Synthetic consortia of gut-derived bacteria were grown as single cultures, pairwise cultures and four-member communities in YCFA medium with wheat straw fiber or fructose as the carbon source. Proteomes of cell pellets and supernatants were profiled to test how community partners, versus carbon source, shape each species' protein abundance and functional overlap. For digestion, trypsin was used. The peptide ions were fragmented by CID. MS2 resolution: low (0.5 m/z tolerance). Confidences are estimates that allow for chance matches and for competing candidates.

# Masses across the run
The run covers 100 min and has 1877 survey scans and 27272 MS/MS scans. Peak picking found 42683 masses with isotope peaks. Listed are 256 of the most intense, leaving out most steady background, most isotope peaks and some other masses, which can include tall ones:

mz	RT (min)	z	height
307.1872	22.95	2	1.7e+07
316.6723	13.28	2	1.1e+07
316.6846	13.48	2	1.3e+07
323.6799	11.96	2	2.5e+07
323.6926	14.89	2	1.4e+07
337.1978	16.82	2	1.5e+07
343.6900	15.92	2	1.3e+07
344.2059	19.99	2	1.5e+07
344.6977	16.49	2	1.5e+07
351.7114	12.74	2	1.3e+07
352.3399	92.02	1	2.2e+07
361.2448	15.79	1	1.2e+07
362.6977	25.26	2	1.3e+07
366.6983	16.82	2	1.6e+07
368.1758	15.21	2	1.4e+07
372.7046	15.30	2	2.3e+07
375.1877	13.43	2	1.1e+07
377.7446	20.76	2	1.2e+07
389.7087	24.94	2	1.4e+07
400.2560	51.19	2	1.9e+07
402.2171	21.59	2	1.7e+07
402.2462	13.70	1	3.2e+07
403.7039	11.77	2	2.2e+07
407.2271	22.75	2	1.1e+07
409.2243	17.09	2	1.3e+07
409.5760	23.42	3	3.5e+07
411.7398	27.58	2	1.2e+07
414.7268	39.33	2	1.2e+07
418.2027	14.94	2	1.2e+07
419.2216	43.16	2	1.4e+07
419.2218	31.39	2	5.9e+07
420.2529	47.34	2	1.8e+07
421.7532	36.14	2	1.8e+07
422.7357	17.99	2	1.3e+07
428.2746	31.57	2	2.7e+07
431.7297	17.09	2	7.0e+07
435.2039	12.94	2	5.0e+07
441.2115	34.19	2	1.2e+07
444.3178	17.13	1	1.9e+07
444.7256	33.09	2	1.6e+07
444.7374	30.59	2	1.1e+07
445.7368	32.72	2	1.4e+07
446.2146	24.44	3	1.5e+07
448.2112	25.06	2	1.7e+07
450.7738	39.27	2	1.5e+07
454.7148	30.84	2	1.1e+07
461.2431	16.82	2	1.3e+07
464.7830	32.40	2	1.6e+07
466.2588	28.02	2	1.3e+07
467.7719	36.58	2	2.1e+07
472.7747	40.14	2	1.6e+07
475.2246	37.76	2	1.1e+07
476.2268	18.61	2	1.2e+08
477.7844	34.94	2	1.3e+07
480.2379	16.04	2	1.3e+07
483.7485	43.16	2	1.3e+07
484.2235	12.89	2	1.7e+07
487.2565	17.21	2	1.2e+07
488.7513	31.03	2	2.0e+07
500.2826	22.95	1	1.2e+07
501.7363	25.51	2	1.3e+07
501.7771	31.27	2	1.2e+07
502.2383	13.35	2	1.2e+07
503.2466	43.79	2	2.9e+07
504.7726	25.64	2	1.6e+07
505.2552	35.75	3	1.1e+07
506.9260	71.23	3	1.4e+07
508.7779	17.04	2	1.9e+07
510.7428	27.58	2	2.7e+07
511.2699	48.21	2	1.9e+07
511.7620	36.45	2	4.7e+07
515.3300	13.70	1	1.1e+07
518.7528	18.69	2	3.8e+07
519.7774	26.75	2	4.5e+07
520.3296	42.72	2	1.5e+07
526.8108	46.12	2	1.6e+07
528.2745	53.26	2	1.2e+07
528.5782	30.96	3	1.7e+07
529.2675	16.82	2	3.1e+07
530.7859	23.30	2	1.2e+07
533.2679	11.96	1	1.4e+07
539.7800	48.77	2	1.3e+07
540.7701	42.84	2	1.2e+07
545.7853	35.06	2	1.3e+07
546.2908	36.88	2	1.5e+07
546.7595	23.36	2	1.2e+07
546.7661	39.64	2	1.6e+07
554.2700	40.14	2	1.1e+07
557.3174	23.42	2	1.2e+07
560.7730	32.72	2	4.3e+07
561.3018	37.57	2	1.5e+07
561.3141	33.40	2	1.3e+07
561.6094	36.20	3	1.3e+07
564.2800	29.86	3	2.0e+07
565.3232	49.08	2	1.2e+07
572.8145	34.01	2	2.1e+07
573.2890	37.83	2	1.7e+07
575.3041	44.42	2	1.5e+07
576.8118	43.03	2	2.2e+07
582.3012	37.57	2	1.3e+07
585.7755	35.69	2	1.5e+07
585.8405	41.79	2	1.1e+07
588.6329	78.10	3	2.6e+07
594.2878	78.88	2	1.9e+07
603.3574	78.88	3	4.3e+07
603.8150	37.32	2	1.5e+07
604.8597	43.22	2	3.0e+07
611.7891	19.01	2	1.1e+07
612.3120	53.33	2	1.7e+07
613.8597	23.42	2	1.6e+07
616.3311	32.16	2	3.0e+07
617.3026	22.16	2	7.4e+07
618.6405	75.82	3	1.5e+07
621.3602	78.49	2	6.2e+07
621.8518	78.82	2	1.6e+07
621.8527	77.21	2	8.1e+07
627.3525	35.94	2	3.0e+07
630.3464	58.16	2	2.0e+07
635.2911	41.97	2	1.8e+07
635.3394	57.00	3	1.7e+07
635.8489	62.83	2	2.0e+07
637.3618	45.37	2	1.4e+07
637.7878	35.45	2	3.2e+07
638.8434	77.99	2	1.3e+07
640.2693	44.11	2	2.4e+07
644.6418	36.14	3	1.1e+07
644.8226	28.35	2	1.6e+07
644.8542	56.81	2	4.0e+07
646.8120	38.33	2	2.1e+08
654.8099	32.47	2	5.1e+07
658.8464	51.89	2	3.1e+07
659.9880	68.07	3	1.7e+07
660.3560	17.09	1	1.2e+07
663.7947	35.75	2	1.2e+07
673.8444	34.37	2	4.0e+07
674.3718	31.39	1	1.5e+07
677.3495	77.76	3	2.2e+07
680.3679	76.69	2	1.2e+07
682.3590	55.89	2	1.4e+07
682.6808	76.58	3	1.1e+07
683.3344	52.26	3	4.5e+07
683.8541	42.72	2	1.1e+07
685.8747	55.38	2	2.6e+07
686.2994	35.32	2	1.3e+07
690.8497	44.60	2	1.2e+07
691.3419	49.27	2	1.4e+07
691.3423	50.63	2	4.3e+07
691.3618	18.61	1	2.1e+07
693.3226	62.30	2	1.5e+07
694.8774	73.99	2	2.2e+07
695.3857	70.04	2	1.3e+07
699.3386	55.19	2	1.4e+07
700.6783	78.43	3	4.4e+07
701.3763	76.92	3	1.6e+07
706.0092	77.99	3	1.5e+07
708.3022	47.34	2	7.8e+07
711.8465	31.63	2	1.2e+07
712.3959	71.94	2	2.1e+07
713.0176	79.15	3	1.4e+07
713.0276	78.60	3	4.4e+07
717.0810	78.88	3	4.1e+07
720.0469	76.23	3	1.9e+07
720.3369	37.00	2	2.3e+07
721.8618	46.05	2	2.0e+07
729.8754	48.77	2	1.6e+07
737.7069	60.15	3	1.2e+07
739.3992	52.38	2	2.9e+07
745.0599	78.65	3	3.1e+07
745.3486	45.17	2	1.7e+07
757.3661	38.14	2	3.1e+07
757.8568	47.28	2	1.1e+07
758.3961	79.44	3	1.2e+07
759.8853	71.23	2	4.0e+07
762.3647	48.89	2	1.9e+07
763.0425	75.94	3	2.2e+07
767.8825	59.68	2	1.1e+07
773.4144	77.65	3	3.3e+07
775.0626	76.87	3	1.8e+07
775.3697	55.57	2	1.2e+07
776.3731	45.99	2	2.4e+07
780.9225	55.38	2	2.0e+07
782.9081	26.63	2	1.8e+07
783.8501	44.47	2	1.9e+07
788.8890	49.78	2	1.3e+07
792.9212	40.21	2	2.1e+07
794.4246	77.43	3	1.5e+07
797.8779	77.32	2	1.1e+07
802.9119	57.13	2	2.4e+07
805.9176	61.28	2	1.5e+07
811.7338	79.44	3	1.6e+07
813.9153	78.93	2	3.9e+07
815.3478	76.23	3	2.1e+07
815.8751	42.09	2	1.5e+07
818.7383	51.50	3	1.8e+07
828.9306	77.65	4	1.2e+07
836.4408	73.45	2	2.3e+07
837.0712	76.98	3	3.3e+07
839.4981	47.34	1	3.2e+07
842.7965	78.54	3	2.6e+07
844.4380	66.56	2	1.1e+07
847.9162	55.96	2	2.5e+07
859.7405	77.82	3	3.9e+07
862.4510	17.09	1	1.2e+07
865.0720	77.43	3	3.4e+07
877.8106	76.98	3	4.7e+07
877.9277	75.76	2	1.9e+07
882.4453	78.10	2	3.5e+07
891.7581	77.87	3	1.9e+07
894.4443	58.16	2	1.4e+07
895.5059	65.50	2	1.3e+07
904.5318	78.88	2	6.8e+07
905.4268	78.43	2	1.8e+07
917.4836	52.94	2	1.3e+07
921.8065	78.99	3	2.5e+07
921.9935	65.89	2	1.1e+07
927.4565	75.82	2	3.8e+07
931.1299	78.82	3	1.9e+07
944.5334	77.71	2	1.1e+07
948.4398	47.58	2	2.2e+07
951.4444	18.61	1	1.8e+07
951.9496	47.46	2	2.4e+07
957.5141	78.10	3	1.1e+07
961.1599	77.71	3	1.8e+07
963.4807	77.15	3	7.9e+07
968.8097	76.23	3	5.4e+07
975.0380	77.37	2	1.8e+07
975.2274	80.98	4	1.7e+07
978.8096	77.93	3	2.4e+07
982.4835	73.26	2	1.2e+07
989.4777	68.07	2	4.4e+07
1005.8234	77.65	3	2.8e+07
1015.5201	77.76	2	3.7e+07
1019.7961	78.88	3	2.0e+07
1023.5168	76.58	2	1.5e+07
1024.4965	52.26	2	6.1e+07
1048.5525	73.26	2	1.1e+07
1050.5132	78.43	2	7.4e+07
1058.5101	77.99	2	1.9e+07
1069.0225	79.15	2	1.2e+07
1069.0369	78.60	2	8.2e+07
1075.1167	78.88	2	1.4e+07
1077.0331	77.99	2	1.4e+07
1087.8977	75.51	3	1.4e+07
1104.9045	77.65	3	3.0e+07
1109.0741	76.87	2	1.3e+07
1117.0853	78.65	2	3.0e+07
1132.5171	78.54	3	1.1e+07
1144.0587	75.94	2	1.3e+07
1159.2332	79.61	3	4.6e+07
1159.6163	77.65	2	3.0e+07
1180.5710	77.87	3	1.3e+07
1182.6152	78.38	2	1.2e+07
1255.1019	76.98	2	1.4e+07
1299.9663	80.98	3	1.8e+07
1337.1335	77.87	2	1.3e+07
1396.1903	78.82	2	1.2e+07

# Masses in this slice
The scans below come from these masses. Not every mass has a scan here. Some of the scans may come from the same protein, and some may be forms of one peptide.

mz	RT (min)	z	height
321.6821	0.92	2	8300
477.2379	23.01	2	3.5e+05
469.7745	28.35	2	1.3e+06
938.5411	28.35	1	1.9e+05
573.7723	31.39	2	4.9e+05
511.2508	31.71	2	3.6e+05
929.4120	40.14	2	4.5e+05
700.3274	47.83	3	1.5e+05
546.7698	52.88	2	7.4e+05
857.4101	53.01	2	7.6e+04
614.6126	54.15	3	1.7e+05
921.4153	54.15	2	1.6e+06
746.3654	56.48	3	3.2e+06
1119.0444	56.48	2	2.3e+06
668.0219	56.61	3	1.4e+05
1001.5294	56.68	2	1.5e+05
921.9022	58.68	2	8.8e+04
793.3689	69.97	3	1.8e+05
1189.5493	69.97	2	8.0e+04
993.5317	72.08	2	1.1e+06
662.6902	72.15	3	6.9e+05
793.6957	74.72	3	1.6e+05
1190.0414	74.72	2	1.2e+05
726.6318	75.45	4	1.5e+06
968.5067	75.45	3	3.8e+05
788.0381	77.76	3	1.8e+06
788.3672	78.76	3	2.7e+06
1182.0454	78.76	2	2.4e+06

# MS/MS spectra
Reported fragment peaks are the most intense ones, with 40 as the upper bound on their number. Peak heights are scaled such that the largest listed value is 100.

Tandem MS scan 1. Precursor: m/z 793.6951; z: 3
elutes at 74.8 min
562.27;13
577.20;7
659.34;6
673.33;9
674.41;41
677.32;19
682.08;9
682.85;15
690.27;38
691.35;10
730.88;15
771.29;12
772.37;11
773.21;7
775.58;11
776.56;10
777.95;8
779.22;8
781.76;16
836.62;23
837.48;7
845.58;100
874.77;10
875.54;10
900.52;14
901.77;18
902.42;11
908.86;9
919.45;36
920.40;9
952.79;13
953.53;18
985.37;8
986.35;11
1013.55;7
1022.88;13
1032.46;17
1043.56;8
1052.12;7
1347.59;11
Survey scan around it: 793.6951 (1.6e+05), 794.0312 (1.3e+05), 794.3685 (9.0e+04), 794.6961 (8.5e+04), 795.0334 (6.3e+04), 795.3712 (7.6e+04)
Fragment annotation: {"y5": 562.27, "b5": 577.20, "y6-H2O": 659.34, "b6-NH3": 673.33, "b12++": 674.41, "y6": 677.32, "y12++": 682.85, "b6": 690.27, "b6 13C": 691.35, "y15-H2O++": 836.62, "y15++": 845.58, "b16-H2O++": 900.52, "y16++": 901.77, "y8": 919.45, "y8 13C": 920.40, "y9": 1032.46, "y19++": 1052.12, "b12": 1347.59}
Sequence: FEDGQLPDLM(+15.99)NAIEIDNN(+0.98)GTR [0.75] / FEDGQLPDLM(+15.99)NAIEIDN(+0.98)NGTR [0.15] / another sequence or form [0.10]
From: ATP synthase subunit beta (atpD, A0A1M6BYC6, Butyrivibrio fibrisolvens)

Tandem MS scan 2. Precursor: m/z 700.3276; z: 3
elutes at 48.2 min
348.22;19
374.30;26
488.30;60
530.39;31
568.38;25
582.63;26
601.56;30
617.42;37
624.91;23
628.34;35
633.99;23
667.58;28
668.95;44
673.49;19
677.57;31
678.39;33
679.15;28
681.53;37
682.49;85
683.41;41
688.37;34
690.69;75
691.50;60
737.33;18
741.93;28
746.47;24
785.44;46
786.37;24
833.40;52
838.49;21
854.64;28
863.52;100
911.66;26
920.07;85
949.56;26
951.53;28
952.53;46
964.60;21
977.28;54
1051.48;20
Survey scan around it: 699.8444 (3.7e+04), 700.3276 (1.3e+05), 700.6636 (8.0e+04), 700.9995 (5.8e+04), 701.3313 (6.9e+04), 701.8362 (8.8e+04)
Fragment annotation: {"y3": 374.30, "y5": 530.39, "b10++": 568.38, "y6": 617.42, "b11-H2O++": 624.91, "b11++": 633.99, "b6": 673.49, "b12++": 677.57, "b13++": 741.93, "y7": 746.47, "b14++": 785.44, "y8": 833.40, "b16-H2O++": 854.64, "b16++": 863.52, "b17++": 920.07, "b8": 949.56, "y9": 964.60, "b18++": 977.28}
Sequence: TREGNDLYGEMSESGVINK [0.99]
From: ATP synthase subunit beta (atpD, A0A1M6BYC6, Butyrivibrio fibrisolvens)

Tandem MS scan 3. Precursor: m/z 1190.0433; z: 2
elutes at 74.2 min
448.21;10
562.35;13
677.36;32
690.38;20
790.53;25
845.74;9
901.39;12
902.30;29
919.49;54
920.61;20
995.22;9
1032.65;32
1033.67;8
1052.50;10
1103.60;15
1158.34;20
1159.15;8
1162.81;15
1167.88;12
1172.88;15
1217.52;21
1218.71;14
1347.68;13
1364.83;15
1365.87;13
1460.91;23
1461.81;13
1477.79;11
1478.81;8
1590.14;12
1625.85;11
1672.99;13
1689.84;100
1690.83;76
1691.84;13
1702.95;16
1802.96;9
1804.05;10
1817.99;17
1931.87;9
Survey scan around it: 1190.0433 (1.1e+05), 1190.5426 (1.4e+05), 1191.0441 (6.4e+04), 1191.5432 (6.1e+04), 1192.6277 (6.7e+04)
Fragment annotation: {"y4": 448.21, "y5": 562.35, "y6": 677.36, "b6": 690.38, "y7": 790.53, "y15++": 845.74, "y8-H2O": 901.39, "b8 or y16++": 902.30, "y8": 919.49, "y8 13C": 920.61, "y9": 1032.65, "y9 13C": 1033.67, "y10": 1103.60, "b10": 1162.81, "y11": 1217.52, "y11 13C": 1218.71, "b12": 1347.68, "y12": 1364.83, "y12 13C": 1365.87, "b13": 1460.91, "b13 13C": 1461.81, "y13": 1477.79, "y13 13C": 1478.81, "y15": 1689.84, "y15 13C": 1690.83, "b15": 1702.95, "y16": 1802.96, "y16 13C": 1804.05, "b16": 1817.99, "b17": 1931.87}
Sequence: FEDGQLPDLM(+15.99)NAIEIDNN(+0.98)GTR [0.90]
From: ATP synthase subunit beta (atpD, A0A1M6BYC6, Butyrivibrio fibrisolvens)

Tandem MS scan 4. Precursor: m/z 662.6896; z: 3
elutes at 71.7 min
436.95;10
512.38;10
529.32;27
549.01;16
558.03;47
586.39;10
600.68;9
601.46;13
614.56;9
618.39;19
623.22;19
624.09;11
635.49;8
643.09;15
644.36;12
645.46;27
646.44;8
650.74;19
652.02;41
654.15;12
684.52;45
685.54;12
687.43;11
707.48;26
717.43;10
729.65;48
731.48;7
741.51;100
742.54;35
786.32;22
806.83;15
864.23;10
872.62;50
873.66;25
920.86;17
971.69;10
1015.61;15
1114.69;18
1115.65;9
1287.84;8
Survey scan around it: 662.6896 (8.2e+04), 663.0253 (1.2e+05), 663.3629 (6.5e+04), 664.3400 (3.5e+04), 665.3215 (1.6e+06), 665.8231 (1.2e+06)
Fragment annotation: {"y8++": 436.95, "b5-NH3": 512.38, "b5": 529.32, "b11-H2O++": 549.01, "b11++": 558.03, "b6": 586.39, "b12-H2O++": 614.56, "b13-H2O++": 643.09, "y12++": 650.74, "b13++": 652.02, "y6": 684.52, "y6 13C": 685.54, "b7": 687.43, "y14++": 729.65, "y7": 741.51, "y7 13C": 742.54, "b16++": 806.83, "b17++": 864.23, "y8": 872.62, "y8 13C": 873.66, "b18++": 920.86, "y9": 971.69, "b10": 1015.61, "b11": 1114.69, "b11 13C": 1115.65}
Sequence: ATENIGTVTQVMGPVLDIK [0.90]
From: ATP synthase subunit beta (atpD, A0A1M6BYC6, Butyrivibrio fibrisolvens)

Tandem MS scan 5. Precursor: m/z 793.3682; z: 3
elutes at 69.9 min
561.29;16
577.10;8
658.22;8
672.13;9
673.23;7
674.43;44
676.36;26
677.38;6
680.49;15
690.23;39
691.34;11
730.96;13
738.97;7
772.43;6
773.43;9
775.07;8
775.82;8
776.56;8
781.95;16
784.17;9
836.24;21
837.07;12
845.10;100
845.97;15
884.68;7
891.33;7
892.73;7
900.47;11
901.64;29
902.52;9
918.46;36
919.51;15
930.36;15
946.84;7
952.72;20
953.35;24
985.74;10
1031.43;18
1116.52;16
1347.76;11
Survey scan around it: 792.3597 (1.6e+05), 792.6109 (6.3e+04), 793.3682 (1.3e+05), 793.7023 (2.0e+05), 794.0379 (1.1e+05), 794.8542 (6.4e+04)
Fragment annotation: {"y5": 561.29, "b5": 577.10, "y6-H2O": 658.22, "b12++": 674.43, "y6": 676.36, "y6 13C": 677.38, "b6": 690.23, "b6 13C": 691.34, "b13++": 730.96, "y13++": 738.97, "y7-NH3": 772.43, "y15++": 845.10, "y8-H2O or b16-H2O++": 900.47, "y16++": 901.64, "y8": 918.46, "y8 13C": 919.51, "y9": 1031.43, "b12": 1347.76}
Sequence: FEDGQLPDLM(+15.99)NAIEIDNNGTR [0.90]
From: ATP synthase subunit beta (atpD, A0A1M6BYC6, Butyrivibrio fibrisolvens)

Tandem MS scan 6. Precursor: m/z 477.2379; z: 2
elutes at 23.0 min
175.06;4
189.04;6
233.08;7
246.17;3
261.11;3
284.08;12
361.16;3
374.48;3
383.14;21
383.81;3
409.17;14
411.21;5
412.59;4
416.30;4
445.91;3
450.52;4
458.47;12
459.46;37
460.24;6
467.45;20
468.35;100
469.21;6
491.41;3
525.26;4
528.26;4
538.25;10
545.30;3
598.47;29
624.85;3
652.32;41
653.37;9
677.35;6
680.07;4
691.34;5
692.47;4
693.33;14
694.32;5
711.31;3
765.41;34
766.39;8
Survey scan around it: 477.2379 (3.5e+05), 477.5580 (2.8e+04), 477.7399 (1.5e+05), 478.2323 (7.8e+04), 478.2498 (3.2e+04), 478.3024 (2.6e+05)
Fragment annotation: {"y1": 175.06, "b2": 189.04, "y2": 246.17, "b3-H2O": 284.08, "y6++": 383.14, "y3": 409.17, "b4": 416.30, "precursor-H2O++": 468.35, "b5-NH3": 528.26, "y4": 538.25, "b5": 545.30, "y5": 652.32, "y5 13C": 653.37, "b6-NH3": 691.34, "y6": 765.41, "y6 13C": 766.39}
Sequence: STINEYAR [0.99]
From: Uncharacterized protein (SAMN02745229_01479, A0A1M5YH12, Butyrivibrio fibrisolvens)

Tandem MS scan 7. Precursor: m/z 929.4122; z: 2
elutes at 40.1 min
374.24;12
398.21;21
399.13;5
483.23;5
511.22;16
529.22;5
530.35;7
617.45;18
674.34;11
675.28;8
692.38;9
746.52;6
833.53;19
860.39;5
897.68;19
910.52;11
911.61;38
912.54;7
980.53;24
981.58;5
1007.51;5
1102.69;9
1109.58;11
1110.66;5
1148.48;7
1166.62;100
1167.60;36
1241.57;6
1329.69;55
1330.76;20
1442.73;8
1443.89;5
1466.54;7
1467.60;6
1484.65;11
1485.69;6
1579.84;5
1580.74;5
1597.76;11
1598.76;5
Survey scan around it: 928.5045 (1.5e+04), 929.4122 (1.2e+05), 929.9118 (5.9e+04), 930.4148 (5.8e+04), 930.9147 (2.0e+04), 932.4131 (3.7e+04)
Relative to scan 2, this peptide measures about 241.15 Da lighter. Shared peaks include scan 2's y3, y5, y6, y7 and y8.
Fragment annotation: {"y3": 374.24, "b4-H2O": 398.21, "b5-H2O": 511.22, "b5": 529.22, "y5": 530.35, "y6": 617.45, "b6-H2O": 674.34, "b6": 692.38, "y7": 746.52, "y8": 833.53, "b8-H2O": 860.39, "y9": 980.53, "y9 13C": 981.58, "b9-H2O": 1007.51, "y10": 1109.58, "y10 13C": 1110.66, "y11-H2O": 1148.48, "y11": 1166.62, "y11 13C": 1167.60, "b11": 1241.57, "y12": 1329.69, "y12 13C": 1330.76, "y13": 1442.73, "y13 13C": 1443.89, "b14-H2O": 1466.54, "b14": 1484.65, "b14 13C": 1485.69, "b15-H2O": 1579.84, "b15-NH3": 1580.74, "b15": 1597.76, "b15 13C": 1598.76}
Sequence: EGNDLYGEM(+15.99)SESGVINK [0.99]
From: ATP synthase subunit beta (atpD, A0A1M6BYC6, Butyrivibrio fibrisolvens)

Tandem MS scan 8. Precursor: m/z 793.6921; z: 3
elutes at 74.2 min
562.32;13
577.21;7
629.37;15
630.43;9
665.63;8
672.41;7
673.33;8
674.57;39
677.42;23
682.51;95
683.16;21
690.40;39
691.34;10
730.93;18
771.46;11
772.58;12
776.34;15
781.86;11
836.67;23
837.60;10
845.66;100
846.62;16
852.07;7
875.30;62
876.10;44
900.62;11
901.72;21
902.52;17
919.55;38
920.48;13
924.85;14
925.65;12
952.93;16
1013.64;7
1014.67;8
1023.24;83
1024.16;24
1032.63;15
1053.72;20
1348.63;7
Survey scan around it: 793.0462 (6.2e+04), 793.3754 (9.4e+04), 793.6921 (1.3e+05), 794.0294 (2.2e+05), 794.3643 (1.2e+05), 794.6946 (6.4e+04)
Same neutral mass as scan 3, in a different charge state and at about the same time. Recurring here: scan 3's b6, y5, y6, y8, y9 and y15++.
Fragment annotation: {"y5": 562.32, "b5": 577.21, "b12-H2O++": 665.63, "b6-H2O": 672.41, "b6-NH3": 673.33, "b12++": 674.57, "y6": 677.42, "y12++": 683.16, "b6": 690.40, "b6 13C": 691.34, "y15-H2O++": 836.67, "y15++": 845.66, "b15++": 852.07, "b16-H2O++": 900.62, "y8": 919.55, "y8 13C": 920.48, "y9-H2O": 1014.67, "y9": 1032.63}
Sequence: FEDGQLPDLM(+15.99)NAIEIDNN(+0.98)GTR [0.75] / FEDGQLPDLM(+15.99)NAIEIDN(+0.98)NGTR [0.10] / another sequence or form [0.15]
From: ATP synthase subunit beta (atpD, A0A1M6BYC6, Butyrivibrio fibrisolvens)

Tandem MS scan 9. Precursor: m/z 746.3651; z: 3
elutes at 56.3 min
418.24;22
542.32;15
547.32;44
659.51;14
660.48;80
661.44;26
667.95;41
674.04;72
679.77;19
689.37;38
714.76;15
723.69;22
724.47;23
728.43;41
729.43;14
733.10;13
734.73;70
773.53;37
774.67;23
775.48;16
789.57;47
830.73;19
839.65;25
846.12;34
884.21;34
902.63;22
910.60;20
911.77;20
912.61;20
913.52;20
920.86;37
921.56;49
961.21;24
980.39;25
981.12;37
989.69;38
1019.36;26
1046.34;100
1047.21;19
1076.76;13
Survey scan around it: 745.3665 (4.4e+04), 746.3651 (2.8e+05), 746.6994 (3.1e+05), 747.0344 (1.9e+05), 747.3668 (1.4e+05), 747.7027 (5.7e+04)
Fragment annotation: {"y4": 418.24, "b5-H2O": 542.32, "y5": 547.32, "b12-H2O++": 659.51, "y6": 660.48, "y6 13C": 661.44, "b6": 689.37, "b13++": 733.10, "y7": 773.53, "y7 13C": 774.67, "b14++": 789.57, "y15++": 839.65, "b15++": 846.12, "y8": 902.63, "b16++": 910.60, "y16++": 920.86, "b17++": 961.21, "y9 or b18++": 989.69, "y18++": 1019.36, "b19++": 1046.34, "y10": 1076.76}
Sequence: EAPVYEDQQTSSEILETGIK [0.99]
From: ATP synthase subunit beta (atpD, A0A1M6BYC6, Butyrivibrio fibrisolvens)

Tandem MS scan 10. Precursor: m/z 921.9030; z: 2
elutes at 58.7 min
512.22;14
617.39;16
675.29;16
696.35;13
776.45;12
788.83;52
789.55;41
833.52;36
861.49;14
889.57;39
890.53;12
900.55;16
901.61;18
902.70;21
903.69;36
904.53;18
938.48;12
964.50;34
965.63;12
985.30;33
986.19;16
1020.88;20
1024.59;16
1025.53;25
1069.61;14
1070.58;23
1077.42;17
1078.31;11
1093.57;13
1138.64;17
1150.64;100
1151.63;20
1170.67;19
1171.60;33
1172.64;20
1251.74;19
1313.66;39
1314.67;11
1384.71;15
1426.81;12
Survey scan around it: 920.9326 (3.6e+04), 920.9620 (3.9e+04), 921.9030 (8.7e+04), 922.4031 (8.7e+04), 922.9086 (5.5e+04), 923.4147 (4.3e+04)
Relative to scan 2, this peptide measures about 256.17 Da lighter. Shared peaks include scan 2's y6, y8 and y9.
Fragment annotation: {"b5-H2O": 512.22, "y6": 617.39, "b6-H2O": 675.29, "y8": 833.52, "y9": 964.50, "y9 13C": 965.63, "y10": 1093.57, "y11": 1150.64, "y11 13C": 1151.63, "y12": 1313.66, "y12 13C": 1314.67, "y13": 1426.81}
Sequence: EGN(+0.98)DLYGEMSESGVINK [0.80] / another sequence or form [0.20]
From: ATP synthase subunit beta (atpD, A0A1M6BYC6, Butyrivibrio fibrisolvens), if the peptide is right

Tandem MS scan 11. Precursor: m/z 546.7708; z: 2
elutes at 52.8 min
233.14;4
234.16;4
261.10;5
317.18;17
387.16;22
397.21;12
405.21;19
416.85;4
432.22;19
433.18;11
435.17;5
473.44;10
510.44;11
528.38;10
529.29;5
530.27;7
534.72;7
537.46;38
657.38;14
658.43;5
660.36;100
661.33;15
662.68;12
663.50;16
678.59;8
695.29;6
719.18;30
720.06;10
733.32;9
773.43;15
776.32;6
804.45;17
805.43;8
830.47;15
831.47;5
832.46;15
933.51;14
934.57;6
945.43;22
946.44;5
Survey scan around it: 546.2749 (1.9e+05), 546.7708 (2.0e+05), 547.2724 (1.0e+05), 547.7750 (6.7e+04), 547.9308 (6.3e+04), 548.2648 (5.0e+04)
Fragment annotation: {"y3": 317.18, "y7++": 387.16, "a4": 405.21, "y4": 432.22, "b4": 433.18, "y9++": 473.44, "y5-NH3": 528.38, "b5-H2O": 530.27, "precursor-H2O++": 537.46, "y6": 660.36, "b6": 661.33, "y7": 773.43, "b7": 776.32, "y8": 830.47, "y8 13C": 831.47, "y9": 945.43, "y9 13C": 946.44}
Sequence: FDGIDLDAAR [0.99]
From: Serine--tRNA ligase (serS, C6LKI8, Marvinbryantia formatexigens)

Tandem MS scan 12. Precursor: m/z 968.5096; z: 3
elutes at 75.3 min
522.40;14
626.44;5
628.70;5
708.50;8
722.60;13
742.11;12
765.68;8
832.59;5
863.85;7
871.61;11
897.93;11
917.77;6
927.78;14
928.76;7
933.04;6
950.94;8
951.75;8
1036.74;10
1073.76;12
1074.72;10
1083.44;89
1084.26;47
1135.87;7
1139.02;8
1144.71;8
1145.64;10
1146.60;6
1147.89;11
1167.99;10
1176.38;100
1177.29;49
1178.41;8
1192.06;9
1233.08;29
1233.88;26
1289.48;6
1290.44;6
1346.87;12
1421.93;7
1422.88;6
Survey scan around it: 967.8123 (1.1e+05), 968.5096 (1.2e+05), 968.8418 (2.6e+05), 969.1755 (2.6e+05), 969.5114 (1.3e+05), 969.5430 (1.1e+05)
Fragment annotation: {"y4": 522.40, "y5": 708.50, "b7-NH3 or y18+++": 722.60, "y12++": 742.11, "y19+++": 765.68, "y6": 871.61, "y23+++": 897.93, "b9-H2O": 917.77, "y15++": 927.78, "y8": 1073.76, "y18++": 1083.44, "y9": 1144.71, "y19++": 1147.89, "y20++": 1176.38, "b21++": 1192.06, "y21++": 1233.08, "y22++": 1289.48, "b13": 1421.93, "b13 13C": 1422.88}
Sequence: VLNLLGEPVDNKEPIQASDYWPIHR [0.99]
From: ATP synthase subunit beta (atpD, A0A1M6BYC6, Butyrivibrio fibrisolvens)

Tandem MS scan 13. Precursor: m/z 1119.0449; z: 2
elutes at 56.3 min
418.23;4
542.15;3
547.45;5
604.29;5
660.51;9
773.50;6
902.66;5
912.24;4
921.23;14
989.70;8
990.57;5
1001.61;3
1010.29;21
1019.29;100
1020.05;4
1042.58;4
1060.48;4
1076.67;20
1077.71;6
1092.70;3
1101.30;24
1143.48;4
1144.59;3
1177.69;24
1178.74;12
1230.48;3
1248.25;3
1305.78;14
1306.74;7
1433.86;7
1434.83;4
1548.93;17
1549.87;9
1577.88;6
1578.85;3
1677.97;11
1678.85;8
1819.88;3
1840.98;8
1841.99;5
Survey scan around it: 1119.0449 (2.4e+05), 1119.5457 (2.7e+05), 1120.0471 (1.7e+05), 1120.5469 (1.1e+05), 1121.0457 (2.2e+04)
Same neutral mass as scan 9, in a different charge state and at about the same time. Shared peaks include that scan's y4, y5, y6, y7, y8, y10, y16++ and y18++.
Fragment annotation: {"y4": 418.23, "y5": 547.45, "y6": 660.51, "y7": 773.50, "y8": 902.66, "y16-H2O++": 912.24, "y16++": 921.23, "y9": 989.70, "y9 13C": 990.57, "y18-H2O++": 1010.29, "y18++": 1019.29, "b9-H2O": 1042.58, "b9": 1060.48, "y10": 1076.67, "y10 13C": 1077.71, "b10-H2O": 1143.48, "y11": 1177.69, "y11 13C": 1178.74, "y12": 1305.78, "y12 13C": 1306.74, "y13": 1433.86, "y13 13C": 1434.83, "y14": 1548.93, "y14 13C": 1549.87, "b14": 1577.88, "b14 13C": 1578.85, "y15": 1677.97, "y15 13C": 1678.85, "b16": 1819.88, "y16": 1840.98, "y16 13C": 1841.99}
Sequence: EAPVYEDQQTSSEILETGIK [0.99]
From: ATP synthase subunit beta (atpD, A0A1M6BYC6, Butyrivibrio fibrisolvens)

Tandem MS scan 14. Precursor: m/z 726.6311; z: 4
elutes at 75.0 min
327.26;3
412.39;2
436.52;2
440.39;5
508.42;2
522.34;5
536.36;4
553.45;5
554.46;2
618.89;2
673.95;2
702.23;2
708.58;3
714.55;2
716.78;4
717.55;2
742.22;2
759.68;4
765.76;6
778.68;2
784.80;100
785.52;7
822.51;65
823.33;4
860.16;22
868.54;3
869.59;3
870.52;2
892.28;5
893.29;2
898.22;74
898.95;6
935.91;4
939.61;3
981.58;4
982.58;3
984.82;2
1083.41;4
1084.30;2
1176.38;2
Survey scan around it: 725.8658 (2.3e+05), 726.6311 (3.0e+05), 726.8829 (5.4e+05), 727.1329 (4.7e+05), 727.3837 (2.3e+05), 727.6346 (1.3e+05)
The same neutral mass as scan 12, at another charge and at about the same time. Recurring here: scan 12's y4, y5, y12++, y18++ and y23+++.
Fragment annotation: {"b3": 327.26, "a4": 412.39, "b4": 440.39, "y4": 522.34, "b5-NH3": 536.36, "b5": 553.45, "b5 13C": 554.46, "y5": 708.58, "y12++": 742.22, "y20+++": 784.80, "y21+++": 822.51, "y22+++": 860.16, "y23+++": 898.22, "y18++": 1083.41}
Sequence: VLNLLGEPVDNKEPIQASDYWPIHR [0.99]
From: ATP synthase subunit beta (atpD, A0A1M6BYC6, Butyrivibrio fibrisolvens)

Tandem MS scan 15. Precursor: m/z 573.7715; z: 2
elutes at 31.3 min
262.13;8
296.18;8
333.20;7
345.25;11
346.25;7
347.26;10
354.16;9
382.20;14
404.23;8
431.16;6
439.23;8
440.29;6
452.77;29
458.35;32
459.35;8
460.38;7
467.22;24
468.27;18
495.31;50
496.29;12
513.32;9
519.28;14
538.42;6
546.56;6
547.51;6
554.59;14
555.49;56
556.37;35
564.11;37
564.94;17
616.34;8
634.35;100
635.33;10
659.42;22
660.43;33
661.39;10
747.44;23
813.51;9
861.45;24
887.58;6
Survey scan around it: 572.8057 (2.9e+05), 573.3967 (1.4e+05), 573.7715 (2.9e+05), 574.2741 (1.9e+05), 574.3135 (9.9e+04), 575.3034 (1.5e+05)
Fragment annotation: {"y2": 262.13, "y3": 333.20, "b4-H2O": 382.20, "y4": 404.23, "y8++": 431.16, "b5-H2O": 495.31, "b5": 513.32, "y5": 519.28, "y6-H2O": 616.34, "y6": 634.35, "y6 13C": 635.33, "y7": 747.44, "y8": 861.45}
Sequence: EGVNIDDAASR [0.99]
From: Uncharacterized protein (SAMN02745229_01479, A0A1M5YH12, Butyrivibrio fibrisolvens)

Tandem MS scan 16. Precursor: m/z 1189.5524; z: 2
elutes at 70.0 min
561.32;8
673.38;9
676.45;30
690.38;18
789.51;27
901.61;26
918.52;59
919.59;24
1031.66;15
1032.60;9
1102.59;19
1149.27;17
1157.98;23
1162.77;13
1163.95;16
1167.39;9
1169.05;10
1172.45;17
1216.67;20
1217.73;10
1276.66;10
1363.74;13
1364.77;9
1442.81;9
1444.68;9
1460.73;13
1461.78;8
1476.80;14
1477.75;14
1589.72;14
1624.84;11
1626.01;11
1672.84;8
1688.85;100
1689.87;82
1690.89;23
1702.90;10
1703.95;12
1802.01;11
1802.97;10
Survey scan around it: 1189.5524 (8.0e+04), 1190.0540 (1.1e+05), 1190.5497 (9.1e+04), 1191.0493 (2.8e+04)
Same neutral mass as scan 5, in a different charge state and at about the same time. The peaks in common include that scan's b6, y5, y6, y8, y9 and y16++.
Fragment annotation: {"y5": 561.32, "b6-NH3": 673.38, "y6": 676.45, "b6": 690.38, "y7": 789.51, "y16++": 901.61, "y8": 918.52, "y8 13C": 919.59, "y9": 1031.66, "y9 13C": 1032.60, "y10": 1102.59, "y11": 1216.67, "y11 13C": 1217.73, "b11": 1276.66, "y12": 1363.74, "y12 13C": 1364.77, "b13-H2O": 1442.81, "b13": 1460.73, "b13 13C": 1461.78, "y13": 1476.80, "y13 13C": 1477.75, "b14": 1589.72, "y15": 1688.85, "y15 13C": 1689.87, "b15": 1702.90, "b15 13C": 1703.95, "y16": 1802.01, "y16 13C": 1802.97}
Sequence: FEDGQLPDLM(+15.99)NAIEIDNNGTR [0.99]
From: ATP synthase subunit beta (atpD, A0A1M6BYC6, Butyrivibrio fibrisolvens)

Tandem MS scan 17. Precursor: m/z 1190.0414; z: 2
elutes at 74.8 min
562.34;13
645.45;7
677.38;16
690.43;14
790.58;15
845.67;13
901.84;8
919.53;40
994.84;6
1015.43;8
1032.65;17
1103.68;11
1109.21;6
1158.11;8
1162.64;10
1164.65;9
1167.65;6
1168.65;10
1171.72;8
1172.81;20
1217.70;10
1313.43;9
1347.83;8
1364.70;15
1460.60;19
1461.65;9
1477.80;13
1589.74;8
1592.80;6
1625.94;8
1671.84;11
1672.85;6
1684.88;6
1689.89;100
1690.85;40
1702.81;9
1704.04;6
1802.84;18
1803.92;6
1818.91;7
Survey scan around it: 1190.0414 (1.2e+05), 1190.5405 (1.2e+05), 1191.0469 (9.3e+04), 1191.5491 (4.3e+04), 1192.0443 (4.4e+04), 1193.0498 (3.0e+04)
The same precursor as scan 3. The peaks in common include that scan's y9, y10, y11, y12, y13, y15, y15++ and y16.
Fragment annotation: {"y5": 562.34, "y6": 677.38, "b6": 690.43, "y7": 790.58, "y15++": 845.67, "y8": 919.53, "y18++": 994.84, "y9": 1032.65, "y10": 1103.68, "b10": 1162.64, "y11": 1217.70, "y12": 1364.70, "y13": 1477.80, "b14": 1589.74, "y14": 1592.80, "y15-H2O": 1671.84, "b15-H2O": 1684.88, "y15": 1689.89, "y15 13C": 1690.85, "b15": 1702.81, "y16": 1802.84, "y16 13C": 1803.92}
Sequence: FEDGQLPDLM(+15.99)NAIEIDNN(+0.98)GTR [0.80] / FEDGQLPDLM(+15.99)NAIEIDN(+0.98)NGTR [0.10]
From: ATP synthase subunit beta (atpD, A0A1M6BYC6, Butyrivibrio fibrisolvens)

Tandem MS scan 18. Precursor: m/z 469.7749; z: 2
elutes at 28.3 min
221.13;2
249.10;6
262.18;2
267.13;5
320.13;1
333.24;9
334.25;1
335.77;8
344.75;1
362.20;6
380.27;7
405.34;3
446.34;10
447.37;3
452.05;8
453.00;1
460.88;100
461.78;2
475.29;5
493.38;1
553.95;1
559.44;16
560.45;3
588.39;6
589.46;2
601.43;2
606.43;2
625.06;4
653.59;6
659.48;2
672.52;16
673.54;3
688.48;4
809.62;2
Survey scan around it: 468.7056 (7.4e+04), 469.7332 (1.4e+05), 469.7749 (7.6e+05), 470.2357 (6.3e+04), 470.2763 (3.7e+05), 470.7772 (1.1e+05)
Fragment annotation: {"b2-NH3": 249.10, "y3": 333.24, "b3-NH3": 362.20, "precursor-H2O++": 460.88, "b5-H2O": 588.39, "b5": 606.43}
Sequence: QHLVKEGK [0.85] / another sequence or form [0.15]
From: EcoKI restriction-modification system protein HsdS (RILFYP67_03295, A0A6N3HC82, Roseburia intestinalis)

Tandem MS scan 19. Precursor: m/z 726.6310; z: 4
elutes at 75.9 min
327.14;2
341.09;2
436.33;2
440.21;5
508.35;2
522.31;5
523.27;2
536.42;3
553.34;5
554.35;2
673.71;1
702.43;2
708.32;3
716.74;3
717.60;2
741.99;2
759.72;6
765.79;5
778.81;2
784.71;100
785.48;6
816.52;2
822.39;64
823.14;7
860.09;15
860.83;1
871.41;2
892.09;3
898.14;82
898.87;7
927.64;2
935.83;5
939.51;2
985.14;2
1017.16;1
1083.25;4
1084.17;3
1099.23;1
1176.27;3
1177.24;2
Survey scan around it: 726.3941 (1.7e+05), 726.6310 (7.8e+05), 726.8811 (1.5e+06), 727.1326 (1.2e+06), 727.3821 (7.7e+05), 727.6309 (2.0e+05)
Same precursor as scan 14. Shared peaks include that scan's y4, y5, y12++, y18++, y20+++, y21+++, y22+++ and y23+++.
Fragment annotation: {"b3": 327.14, "b4": 440.21, "y4": 522.31, "y4 13C": 523.27, "b5": 553.34, "b5 13C": 554.35, "y5": 708.32, "y12++": 741.99, "y20+++": 784.71, "b15++": 816.52, "y21+++": 822.39, "y22+++": 860.09, "y6": 871.41, "y23+++": 898.14, "y15++": 927.64, "y18++": 1083.25, "y20++": 1176.27}
Sequence: VLNLLGEPVDNKEPIQASDYWPIHR [0.99]
From: ATP synthase subunit beta (atpD, A0A1M6BYC6, Butyrivibrio fibrisolvens)

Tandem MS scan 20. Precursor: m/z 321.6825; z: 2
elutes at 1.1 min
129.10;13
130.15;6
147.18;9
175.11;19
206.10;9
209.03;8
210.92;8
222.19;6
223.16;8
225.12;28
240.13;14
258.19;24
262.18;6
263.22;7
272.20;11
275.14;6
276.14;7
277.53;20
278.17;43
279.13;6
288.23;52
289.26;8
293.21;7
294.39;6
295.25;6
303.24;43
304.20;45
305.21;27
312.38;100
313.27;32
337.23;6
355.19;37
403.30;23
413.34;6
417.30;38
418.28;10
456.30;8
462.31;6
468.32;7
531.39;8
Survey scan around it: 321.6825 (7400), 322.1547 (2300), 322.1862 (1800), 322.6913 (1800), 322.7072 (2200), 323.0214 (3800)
Fragment annotation: none
Sequence: no reliable match

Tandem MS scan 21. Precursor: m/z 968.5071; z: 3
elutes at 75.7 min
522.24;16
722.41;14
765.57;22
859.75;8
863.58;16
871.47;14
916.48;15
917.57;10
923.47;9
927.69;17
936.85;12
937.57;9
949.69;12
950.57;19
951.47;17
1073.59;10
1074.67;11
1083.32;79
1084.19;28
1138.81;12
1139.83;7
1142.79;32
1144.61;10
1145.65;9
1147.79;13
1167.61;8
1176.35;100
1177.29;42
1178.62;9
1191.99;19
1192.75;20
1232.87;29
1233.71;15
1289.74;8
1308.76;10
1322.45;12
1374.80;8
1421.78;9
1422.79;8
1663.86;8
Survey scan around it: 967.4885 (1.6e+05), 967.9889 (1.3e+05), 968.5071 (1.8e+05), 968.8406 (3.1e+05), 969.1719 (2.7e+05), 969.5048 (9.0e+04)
The same neutral mass as scan 19, at another charge and at about the same time. Shared peaks include that scan's y4, y6, y15++, y18++ and y20++.
Fragment annotation: {"y4": 522.24, "b7-NH3 or y18+++": 722.41, "y19+++": 765.57, "y6": 871.47, "b17++": 916.48, "y15++": 927.69, "b18-H2O++": 950.57, "y8": 1073.59, "y18++": 1083.32, "y9": 1144.61, "y19++": 1147.79, "y20++": 1176.35, "b21++": 1191.99, "y21++": 1232.87, "b13": 1421.78, "b13 13C": 1422.79}
Sequence: VLNLLGEPVDNKEPIQASDYWPIHR [0.90]
From: ATP synthase subunit beta (atpD, A0A1M6BYC6, Butyrivibrio fibrisolvens)

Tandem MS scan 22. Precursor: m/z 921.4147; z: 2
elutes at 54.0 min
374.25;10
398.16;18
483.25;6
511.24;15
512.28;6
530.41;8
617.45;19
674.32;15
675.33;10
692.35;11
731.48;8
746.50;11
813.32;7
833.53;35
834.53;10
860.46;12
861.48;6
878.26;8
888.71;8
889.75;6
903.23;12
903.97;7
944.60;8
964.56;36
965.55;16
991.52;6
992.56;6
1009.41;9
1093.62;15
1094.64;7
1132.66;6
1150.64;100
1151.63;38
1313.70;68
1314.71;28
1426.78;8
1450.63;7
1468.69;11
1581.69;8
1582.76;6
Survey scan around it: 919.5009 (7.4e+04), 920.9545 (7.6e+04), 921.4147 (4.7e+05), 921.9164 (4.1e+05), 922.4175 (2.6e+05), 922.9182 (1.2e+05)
Compared with scan 7, this peptide measures about 15.99 Da lighter. Recurring here: scan 7's b6, y3, y5, y6, y7 and y8. Moved by the same mass: scan 7's b14 to 1468.69, b15 to 1581.69, y9 to 964.56, y10 to 1093.62, y11 to 1150.64.
Fragment annotation: {"y3": 374.25, "b4-H2O": 398.16, "b5-H2O": 511.24, "y5": 530.41, "y6": 617.45, "b6-H2O": 674.32, "b6": 692.35, "b7-H2O": 731.48, "y7": 746.50, "y8": 833.53, "y8 13C": 834.53, "b8-H2O": 860.46, "y9": 964.56, "y9 13C": 965.55, "b9-H2O": 991.52, "b9": 1009.41, "y10": 1093.62, "y10 13C": 1094.64, "y11-H2O": 1132.66, "y11": 1150.64, "y11 13C": 1151.63, "y12": 1313.70, "y12 13C": 1314.71, "y13": 1426.78, "b14-H2O": 1450.63, "b14": 1468.69, "b15": 1581.69, "b15 13C": 1582.76}
Sequence: EGNDLYGEMSESGVINK [0.99]
From: ATP synthase subunit beta (atpD, A0A1M6BYC6, Butyrivibrio fibrisolvens)

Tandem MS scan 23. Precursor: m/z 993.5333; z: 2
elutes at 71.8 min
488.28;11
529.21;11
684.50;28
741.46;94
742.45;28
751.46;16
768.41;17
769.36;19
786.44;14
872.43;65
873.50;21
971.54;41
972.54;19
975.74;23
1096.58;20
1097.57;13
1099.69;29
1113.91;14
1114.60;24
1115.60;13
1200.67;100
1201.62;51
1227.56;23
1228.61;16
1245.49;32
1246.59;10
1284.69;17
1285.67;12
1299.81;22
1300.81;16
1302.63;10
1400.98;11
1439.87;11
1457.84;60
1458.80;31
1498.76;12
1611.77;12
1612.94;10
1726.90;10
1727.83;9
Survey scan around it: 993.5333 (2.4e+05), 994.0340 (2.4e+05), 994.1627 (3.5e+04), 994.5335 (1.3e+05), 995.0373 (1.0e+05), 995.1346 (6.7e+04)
Same neutral mass as scan 4, in a different charge state and at about the same time. Shared peaks include that scan's b5, b11, y6, y7, y8 and y9.
Fragment annotation: {"y4": 488.28, "b5": 529.21, "y6": 684.50, "y7": 741.46, "y7 13C": 742.45, "b8-H2O": 768.41, "b8-NH3": 769.36, "b8": 786.44, "y8": 872.43, "y8 13C": 873.50, "y9": 971.54, "y9 13C": 972.54, "b11-H2O": 1096.58, "y10": 1099.69, "b11": 1114.60, "b11 13C": 1115.60, "y11": 1200.67, "y11 13C": 1201.62, "b12-H2O": 1227.56, "b12": 1245.49, "b12 13C": 1246.59, "b13-H2O": 1284.69, "y12": 1299.81, "y12 13C": 1300.81, "b13": 1302.63, "y13": 1400.98, "y14-H2O": 1439.87, "y14": 1457.84, "y14 13C": 1458.80, "b15": 1498.76, "b16": 1611.77, "b16 13C": 1612.94, "b17": 1726.90, "b17 13C": 1727.83}
Sequence: ATENIGTVTQVMGPVLDIK [0.99]
From: ATP synthase subunit beta (atpD, A0A1M6BYC6, Butyrivibrio fibrisolvens)

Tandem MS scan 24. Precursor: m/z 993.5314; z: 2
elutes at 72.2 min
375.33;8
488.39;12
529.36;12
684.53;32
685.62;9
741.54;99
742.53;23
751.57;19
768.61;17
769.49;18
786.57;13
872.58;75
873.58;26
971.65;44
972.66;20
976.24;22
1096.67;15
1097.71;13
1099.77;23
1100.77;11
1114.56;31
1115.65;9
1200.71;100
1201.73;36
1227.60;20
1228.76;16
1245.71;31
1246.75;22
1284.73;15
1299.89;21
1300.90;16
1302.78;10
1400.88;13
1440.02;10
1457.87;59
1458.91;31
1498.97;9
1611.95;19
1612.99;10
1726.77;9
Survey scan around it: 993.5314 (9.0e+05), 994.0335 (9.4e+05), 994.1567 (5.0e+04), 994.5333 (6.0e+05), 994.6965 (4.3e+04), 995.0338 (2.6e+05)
Same neutral mass as scan 4, in a different charge state and at about the same time. Recurring here: that scan's b5, b11, y6, y7, y8 and y9.
Fragment annotation: {"y3": 375.33, "y4": 488.39, "b5": 529.36, "y6": 684.53, "y6 13C": 685.62, "y7": 741.54, "y7 13C": 742.53, "b8-H2O": 768.61, "b8-NH3": 769.49, "b8": 786.57, "y8": 872.58, "y8 13C": 873.58, "y9": 971.65, "y9 13C": 972.66, "b11-H2O": 1096.67, "b11-H2O 13C": 1097.71, "y10": 1099.77, "y10 13C": 1100.77, "b11": 1114.56, "b11 13C": 1115.65, "y11": 1200.71, "y11 13C": 1201.73, "b12-H2O": 1227.60, "b12-H2O 13C": 1228.76, "b12": 1245.71, "b12 13C": 1246.75, "b13-H2O": 1284.73, "y12": 1299.89, "y12 13C": 1300.90, "b13": 1302.78, "y13": 1400.88, "y14": 1457.87, "y14 13C": 1458.91, "b15": 1498.97, "b16": 1611.95, "b16 13C": 1612.99}
Sequence: ATENIGTVTQVMGPVLDIK [0.99]
From: ATP synthase subunit beta (atpD, A0A1M6BYC6, Butyrivibrio fibrisolvens)

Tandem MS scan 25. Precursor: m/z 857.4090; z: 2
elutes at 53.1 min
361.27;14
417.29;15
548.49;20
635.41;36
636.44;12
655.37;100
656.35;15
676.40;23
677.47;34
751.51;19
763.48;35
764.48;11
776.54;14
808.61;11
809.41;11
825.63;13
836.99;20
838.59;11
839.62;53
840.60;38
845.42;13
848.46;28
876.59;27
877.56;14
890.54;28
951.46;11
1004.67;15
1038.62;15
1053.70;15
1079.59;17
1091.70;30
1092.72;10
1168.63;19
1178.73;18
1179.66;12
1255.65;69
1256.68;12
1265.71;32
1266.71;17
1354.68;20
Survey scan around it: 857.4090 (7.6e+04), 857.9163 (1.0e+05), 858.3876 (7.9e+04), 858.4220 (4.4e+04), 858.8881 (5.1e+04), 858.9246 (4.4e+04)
Fragment annotation: {"y3": 417.29, "y4": 548.49, "y5": 635.41, "y5 13C": 636.44, "y6": 763.48, "y6 13C": 764.48, "b8": 838.59, "precursor-H2O++": 848.46, "y7": 876.59, "y7 13C": 877.56, "b9": 951.46, "y8": 1004.67, "b10": 1079.59, "y9": 1091.70, "y9 13C": 1092.72, "y10": 1178.73, "y10 13C": 1179.66, "y11": 1265.71, "y11 13C": 1266.71}
Sequence: YGVESSSQLQSMIER [0.99]
From: Uncharacterized protein (SAMN02745229_01479, A0A1M5YH12, Butyrivibrio fibrisolvens)

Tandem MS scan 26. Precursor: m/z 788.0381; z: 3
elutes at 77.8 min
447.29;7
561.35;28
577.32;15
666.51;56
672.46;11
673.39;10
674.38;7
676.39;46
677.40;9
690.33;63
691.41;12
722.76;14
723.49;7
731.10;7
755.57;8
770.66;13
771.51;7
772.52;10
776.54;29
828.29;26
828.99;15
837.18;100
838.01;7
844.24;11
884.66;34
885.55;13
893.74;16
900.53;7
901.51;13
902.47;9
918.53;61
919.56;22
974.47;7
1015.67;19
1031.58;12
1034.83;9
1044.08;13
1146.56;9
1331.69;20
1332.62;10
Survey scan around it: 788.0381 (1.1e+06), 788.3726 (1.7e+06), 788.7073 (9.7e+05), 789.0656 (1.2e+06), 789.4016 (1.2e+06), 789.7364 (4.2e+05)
Against scan 5, this peptide measures about 15.99 Da lighter. The peaks in common include scan 5's b5, b6, y5, y6, y8 and y9. Shifted by that mass, divided by the ion's charge: scan 5's b12 to 1331.69, b12++ to 666.51, y13++ to 731.10, y15++ to 837.18, y16++ to 893.74.
Fragment annotation: {"y4": 447.29, "y5": 561.35, "b5": 577.32, "b12++": 666.51, "b6-H2O": 672.46, "y6": 676.39, "y6 13C": 677.40, "b6": 690.33, "b6 13C": 691.41, "y13++": 731.10, "y7-NH3": 772.52, "y15++": 837.18, "b15++": 844.24, "y16-H2O++": 884.66, "y16++": 893.74, "y8-H2O": 900.53, "b16++ or y8-NH3": 901.51, "y8": 918.53, "y8 13C": 919.56, "b18++ or b9": 1015.67, "y9": 1031.58, "b10": 1146.56, "b12": 1331.69, "b12 13C": 1332.62}
Sequence: FEDGQLPDLMNAIEIDNNGTR [0.99]
From: ATP synthase subunit beta (atpD, A0A1M6BYC6, Butyrivibrio fibrisolvens)

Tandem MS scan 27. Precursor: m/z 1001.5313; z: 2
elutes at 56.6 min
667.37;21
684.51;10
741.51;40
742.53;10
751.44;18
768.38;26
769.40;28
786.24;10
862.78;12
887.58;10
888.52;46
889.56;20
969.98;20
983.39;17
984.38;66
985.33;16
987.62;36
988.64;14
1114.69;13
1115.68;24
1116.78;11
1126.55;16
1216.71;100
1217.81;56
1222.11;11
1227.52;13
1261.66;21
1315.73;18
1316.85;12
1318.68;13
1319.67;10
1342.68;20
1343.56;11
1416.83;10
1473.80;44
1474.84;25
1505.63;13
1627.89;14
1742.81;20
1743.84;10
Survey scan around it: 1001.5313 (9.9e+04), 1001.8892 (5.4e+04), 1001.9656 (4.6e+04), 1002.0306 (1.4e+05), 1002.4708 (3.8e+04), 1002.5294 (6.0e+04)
Against scan 23, the neutral mass is about 16.00 Da heavier. Shared peaks include that scan's b11, y6 and y7. Moved by the same mass: that scan's b12 to 1261.66, b13 to 1318.68, b16 to 1627.89, b17 to 1742.81, y8 to 888.52.
Fragment annotation: {"y6-NH3": 667.37, "y6": 684.51, "y7": 741.51, "y7 13C": 742.53, "b8-H2O": 768.38, "b8-NH3": 769.40, "b9": 887.58, "y8": 888.52, "y8 13C": 889.56, "y9": 987.62, "y9 13C": 988.64, "b11": 1114.69, "y10": 1115.68, "y10 13C": 1116.78, "y11": 1216.71, "y11 13C": 1217.81, "b12": 1261.66, "y12": 1315.73, "y12 13C": 1316.85, "b13": 1318.68, "b13 13C": 1319.67, "y13": 1416.83, "y14": 1473.80, "y14 13C": 1474.84, "b16": 1627.89, "b17": 1742.81, "b17 13C": 1743.84}
Sequence: ATENIGTVTQVM(+15.99)GPVLDIK [0.99]
From: ATP synthase subunit beta (atpD, A0A1M6BYC6, Butyrivibrio fibrisolvens)

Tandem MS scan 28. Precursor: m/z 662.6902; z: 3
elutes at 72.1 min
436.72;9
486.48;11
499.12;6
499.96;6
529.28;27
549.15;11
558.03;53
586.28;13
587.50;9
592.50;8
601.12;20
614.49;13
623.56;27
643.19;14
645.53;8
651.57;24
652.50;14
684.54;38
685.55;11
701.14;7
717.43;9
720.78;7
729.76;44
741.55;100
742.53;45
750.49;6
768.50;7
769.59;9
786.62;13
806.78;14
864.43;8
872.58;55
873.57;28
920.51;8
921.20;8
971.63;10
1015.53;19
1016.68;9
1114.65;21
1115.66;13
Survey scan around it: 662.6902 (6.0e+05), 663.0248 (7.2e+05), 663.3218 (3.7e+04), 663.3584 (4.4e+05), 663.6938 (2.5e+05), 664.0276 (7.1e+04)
The same neutral mass as scan 24, in a different charge state and at about the same time. The peaks in common include that scan's b5, b11, y6, y7, y8 and y9.
Fragment annotation: {"y8++": 436.72, "y9++": 486.48, "b5": 529.28, "b11++": 558.03, "b6": 586.28, "y11++": 601.12, "b12-H2O++": 614.49, "b12++": 623.56, "y6": 684.54, "y6 13C": 685.55, "y13++": 701.14, "y14++": 729.76, "y7": 741.55, "y7 13C": 742.53, "b8-H2O": 768.50, "b16++": 806.78, "y8": 872.58, "y8 13C": 873.57, "b18++": 920.51, "y9": 971.63, "b10": 1015.53, "b10 13C": 1016.68, "b11": 1114.65, "b11 13C": 1115.66}
Sequence: ATENIGTVTQVMGPVLDIK [0.90]
From: ATP synthase subunit beta (atpD, A0A1M6BYC6, Butyrivibrio fibrisolvens)

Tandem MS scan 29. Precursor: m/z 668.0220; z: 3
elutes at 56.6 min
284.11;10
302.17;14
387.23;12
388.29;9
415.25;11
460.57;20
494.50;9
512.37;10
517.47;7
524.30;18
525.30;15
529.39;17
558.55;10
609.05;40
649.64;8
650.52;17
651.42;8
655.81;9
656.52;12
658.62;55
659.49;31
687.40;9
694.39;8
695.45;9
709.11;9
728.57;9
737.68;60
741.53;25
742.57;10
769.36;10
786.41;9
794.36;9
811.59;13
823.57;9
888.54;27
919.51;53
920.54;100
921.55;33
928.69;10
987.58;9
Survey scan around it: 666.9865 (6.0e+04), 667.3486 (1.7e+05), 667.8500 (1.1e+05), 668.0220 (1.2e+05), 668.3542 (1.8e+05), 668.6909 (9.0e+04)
Same neutral mass as scan 27, in a different charge state and at about the same time. The peaks in common include that scan's y7, y8 and y9.
Fragment annotation: {"b3-H2O": 284.11, "b3": 302.17, "y9++": 494.50, "b5-NH3": 512.37, "b5": 529.39, "y10++": 558.55, "y11++": 609.05, "y12++": 658.62, "b7": 687.40, "y13++": 709.11, "y14++": 737.68, "y7": 741.53, "y7 13C": 742.57, "b8-NH3": 769.36, "b8": 786.41, "y15++": 794.36, "y8": 888.54, "b18-H2O++": 919.51, "b18++": 928.69, "y9": 987.58}
Sequence: ATENIGTVTQVM(+15.99)GPVLDIK [0.99]
From: ATP synthase subunit beta (atpD, A0A1M6BYC6, Butyrivibrio fibrisolvens)

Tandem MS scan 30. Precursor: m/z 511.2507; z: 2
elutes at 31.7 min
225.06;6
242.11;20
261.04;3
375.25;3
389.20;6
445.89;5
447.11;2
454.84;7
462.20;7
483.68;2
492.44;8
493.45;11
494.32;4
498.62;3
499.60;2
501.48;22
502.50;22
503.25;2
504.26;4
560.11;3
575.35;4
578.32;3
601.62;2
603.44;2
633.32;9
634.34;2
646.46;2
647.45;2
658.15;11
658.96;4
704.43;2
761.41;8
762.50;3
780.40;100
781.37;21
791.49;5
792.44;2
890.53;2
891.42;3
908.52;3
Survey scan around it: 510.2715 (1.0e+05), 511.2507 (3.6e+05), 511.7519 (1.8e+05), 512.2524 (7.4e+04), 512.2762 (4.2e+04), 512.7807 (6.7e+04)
Fragment annotation: {"b2-NH3": 225.06, "b2": 242.11, "y3": 375.25, "b3": 389.20, "y7++": 454.84, "y4": 504.26, "y5": 633.32, "y5 13C": 634.34, "y6": 780.40, "y6 13C": 781.37, "y7-H2O": 890.53, "y7-NH3": 891.42, "y7": 908.52}
Sequence: IQFEEAER [0.99]
From: Uncharacterized protein (SAMN02745229_01479, A0A1M5YH12, Butyrivibrio fibrisolvens)

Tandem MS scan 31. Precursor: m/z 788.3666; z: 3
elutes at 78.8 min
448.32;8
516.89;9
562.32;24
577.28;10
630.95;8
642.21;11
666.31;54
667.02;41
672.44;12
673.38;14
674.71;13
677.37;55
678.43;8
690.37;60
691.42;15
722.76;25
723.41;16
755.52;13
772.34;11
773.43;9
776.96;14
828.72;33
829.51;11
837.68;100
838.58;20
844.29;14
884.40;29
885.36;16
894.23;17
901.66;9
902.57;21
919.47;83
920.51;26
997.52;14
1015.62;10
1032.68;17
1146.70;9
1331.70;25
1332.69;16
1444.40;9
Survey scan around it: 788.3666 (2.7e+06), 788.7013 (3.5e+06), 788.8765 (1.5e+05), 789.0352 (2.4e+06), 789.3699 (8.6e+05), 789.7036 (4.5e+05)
Against scan 26, this peptide measures about 0.99 Da heavier. Recurring here: scan 26's b5, b6, b10, b12, b12++, b15++, y15++ and y16++.
Fragment annotation: {"y4": 448.32, "y9++": 516.89, "y5": 562.32, "b5": 577.28, "b11++": 630.95, "b12++": 666.31, "b6-H2O": 672.44, "b6-NH3": 673.38, "y12++": 674.71, "y6": 677.37, "y6 13C": 678.43, "b6": 690.37, "b6 13C": 691.42, "y7-H2O": 772.34, "y15++": 837.68, "b15++": 844.29, "b8-H2O": 884.40, "b8-H2O 13C": 885.36, "y16++": 894.23, "b16++": 901.66, "y8": 919.47, "y8 13C": 920.51, "b9-H2O": 997.52, "b9": 1015.62, "y9": 1032.68, "b10": 1146.70, "b12": 1331.70, "b12 13C": 1332.69}
Sequence: FEDGQLPDLMNAIEIDNN(+0.98)GTR [0.90]
From: ATP synthase subunit beta (atpD, A0A1M6BYC6, Butyrivibrio fibrisolvens)

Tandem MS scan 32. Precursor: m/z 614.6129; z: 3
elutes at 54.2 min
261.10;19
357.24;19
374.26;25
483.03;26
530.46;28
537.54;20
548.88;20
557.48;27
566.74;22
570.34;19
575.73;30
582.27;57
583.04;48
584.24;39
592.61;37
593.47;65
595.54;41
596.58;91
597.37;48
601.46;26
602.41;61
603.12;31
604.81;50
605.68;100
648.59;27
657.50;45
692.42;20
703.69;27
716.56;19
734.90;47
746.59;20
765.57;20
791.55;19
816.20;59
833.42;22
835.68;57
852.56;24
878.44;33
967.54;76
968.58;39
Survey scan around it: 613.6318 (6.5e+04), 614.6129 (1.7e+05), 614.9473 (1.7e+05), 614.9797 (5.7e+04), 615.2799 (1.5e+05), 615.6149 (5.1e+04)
The same neutral mass as scan 22, at another charge and at about the same time. The peaks in common include that scan's b6, y3, y5, y7 and y8.
Fragment annotation: {"y2": 261.10, "y3-NH3": 357.24, "y3": 374.26, "y9++": 483.03, "y5": 530.46, "b10++": 548.88, "y11-H2O++": 566.74, "y11++": 575.73, "y12++": 657.50, "b6": 692.42, "b14++": 734.90, "y7": 746.59, "b15++": 791.55, "y8": 833.42, "b8": 878.44}
Sequence: EGNDLYGEMSESGVINK [0.99]
From: ATP synthase subunit beta (atpD, A0A1M6BYC6, Butyrivibrio fibrisolvens)

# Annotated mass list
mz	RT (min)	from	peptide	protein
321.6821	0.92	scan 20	not assigned	-
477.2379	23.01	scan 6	STINEYAR	Uncharacterized protein (A0A1M5YH12)
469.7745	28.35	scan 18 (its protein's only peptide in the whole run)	QHLVKEGK	EcoKI restriction-modification system protein HsdS (A0A6N3HC82) (rests on one peptide)
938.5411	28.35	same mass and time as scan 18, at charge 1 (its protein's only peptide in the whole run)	QHLVKEGK	EcoKI restriction-modification system protein HsdS (A0A6N3HC82) (rests on one peptide)
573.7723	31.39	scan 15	EGVNIDDAASR	Uncharacterized protein (A0A1M5YH12)
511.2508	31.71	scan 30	IQFEEAER	Uncharacterized protein (A0A1M5YH12)
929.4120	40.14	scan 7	EGNDLYGEM(+15.99)SESGVINK	atpD
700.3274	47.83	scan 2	TREGNDLYGEMSESGVINK	atpD
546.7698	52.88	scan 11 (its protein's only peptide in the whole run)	FDGIDLDAAR	serS (rests on one peptide)
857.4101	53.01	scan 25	YGVESSSQLQSMIER	Uncharacterized protein (A0A1M5YH12)
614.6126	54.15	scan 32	EGNDLYGEMSESGVINK	atpD
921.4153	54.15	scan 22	EGNDLYGEMSESGVINK	atpD
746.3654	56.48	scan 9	EAPVYEDQQTSSEILETGIK	atpD
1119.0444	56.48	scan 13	EAPVYEDQQTSSEILETGIK	atpD
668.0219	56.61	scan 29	ATENIGTVTQVM(+15.99)GPVLDIK	atpD
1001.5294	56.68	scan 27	ATENIGTVTQVM(+15.99)GPVLDIK	atpD
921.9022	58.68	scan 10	EGN(+0.98)DLYGEMSESGVINK (uncertain)	atpD, if the peptide is right
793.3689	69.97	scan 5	FEDGQLPDLM(+15.99)NAIEIDNNGTR	atpD
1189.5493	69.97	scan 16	FEDGQLPDLM(+15.99)NAIEIDNNGTR	atpD
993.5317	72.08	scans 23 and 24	ATENIGTVTQVMGPVLDIK	atpD
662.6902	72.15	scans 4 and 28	ATENIGTVTQVMGPVLDIK	atpD
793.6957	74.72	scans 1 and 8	FEDGQLPDLM(+15.99)NAIEIDNN(+0.98)GTR (site uncertain)	atpD
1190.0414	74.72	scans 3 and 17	FEDGQLPDLM(+15.99)NAIEIDNN(+0.98)GTR	atpD
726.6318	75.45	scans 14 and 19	VLNLLGEPVDNKEPIQASDYWPIHR	atpD
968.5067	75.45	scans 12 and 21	VLNLLGEPVDNKEPIQASDYWPIHR	atpD
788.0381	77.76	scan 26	FEDGQLPDLMNAIEIDNNGTR	atpD
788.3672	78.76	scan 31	FEDGQLPDLMNAIEIDNN(+0.98)GTR	atpD
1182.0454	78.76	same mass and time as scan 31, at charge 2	FEDGQLPDLMNAIEIDNN(+0.98)GTR	atpD

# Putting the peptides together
- Scans 1, 2, 3, 4, 5, 7, 8, 9, 12, 13, 14, 16, 17, 19, 21, 22, 23, 24, 26, 27, 28, 29, 31 and 32: 6 peptides of ATP synthase subunit beta (atpD, A0A1M6BYC6, Butyrivibrio fibrisolvens). These scans cover residues 2-41, 91-135 and 187-205 of its 464 residues. Scan 10 may belong here too.
- Scans 6, 15, 25 and 30: 4 peptides of Uncharacterized protein (SAMN02745229_01479, A0A1M5YH12, Butyrivibrio fibrisolvens). These scans cover residues 59-69, 116-123, 295-309 and 318-325 of its 421 residues.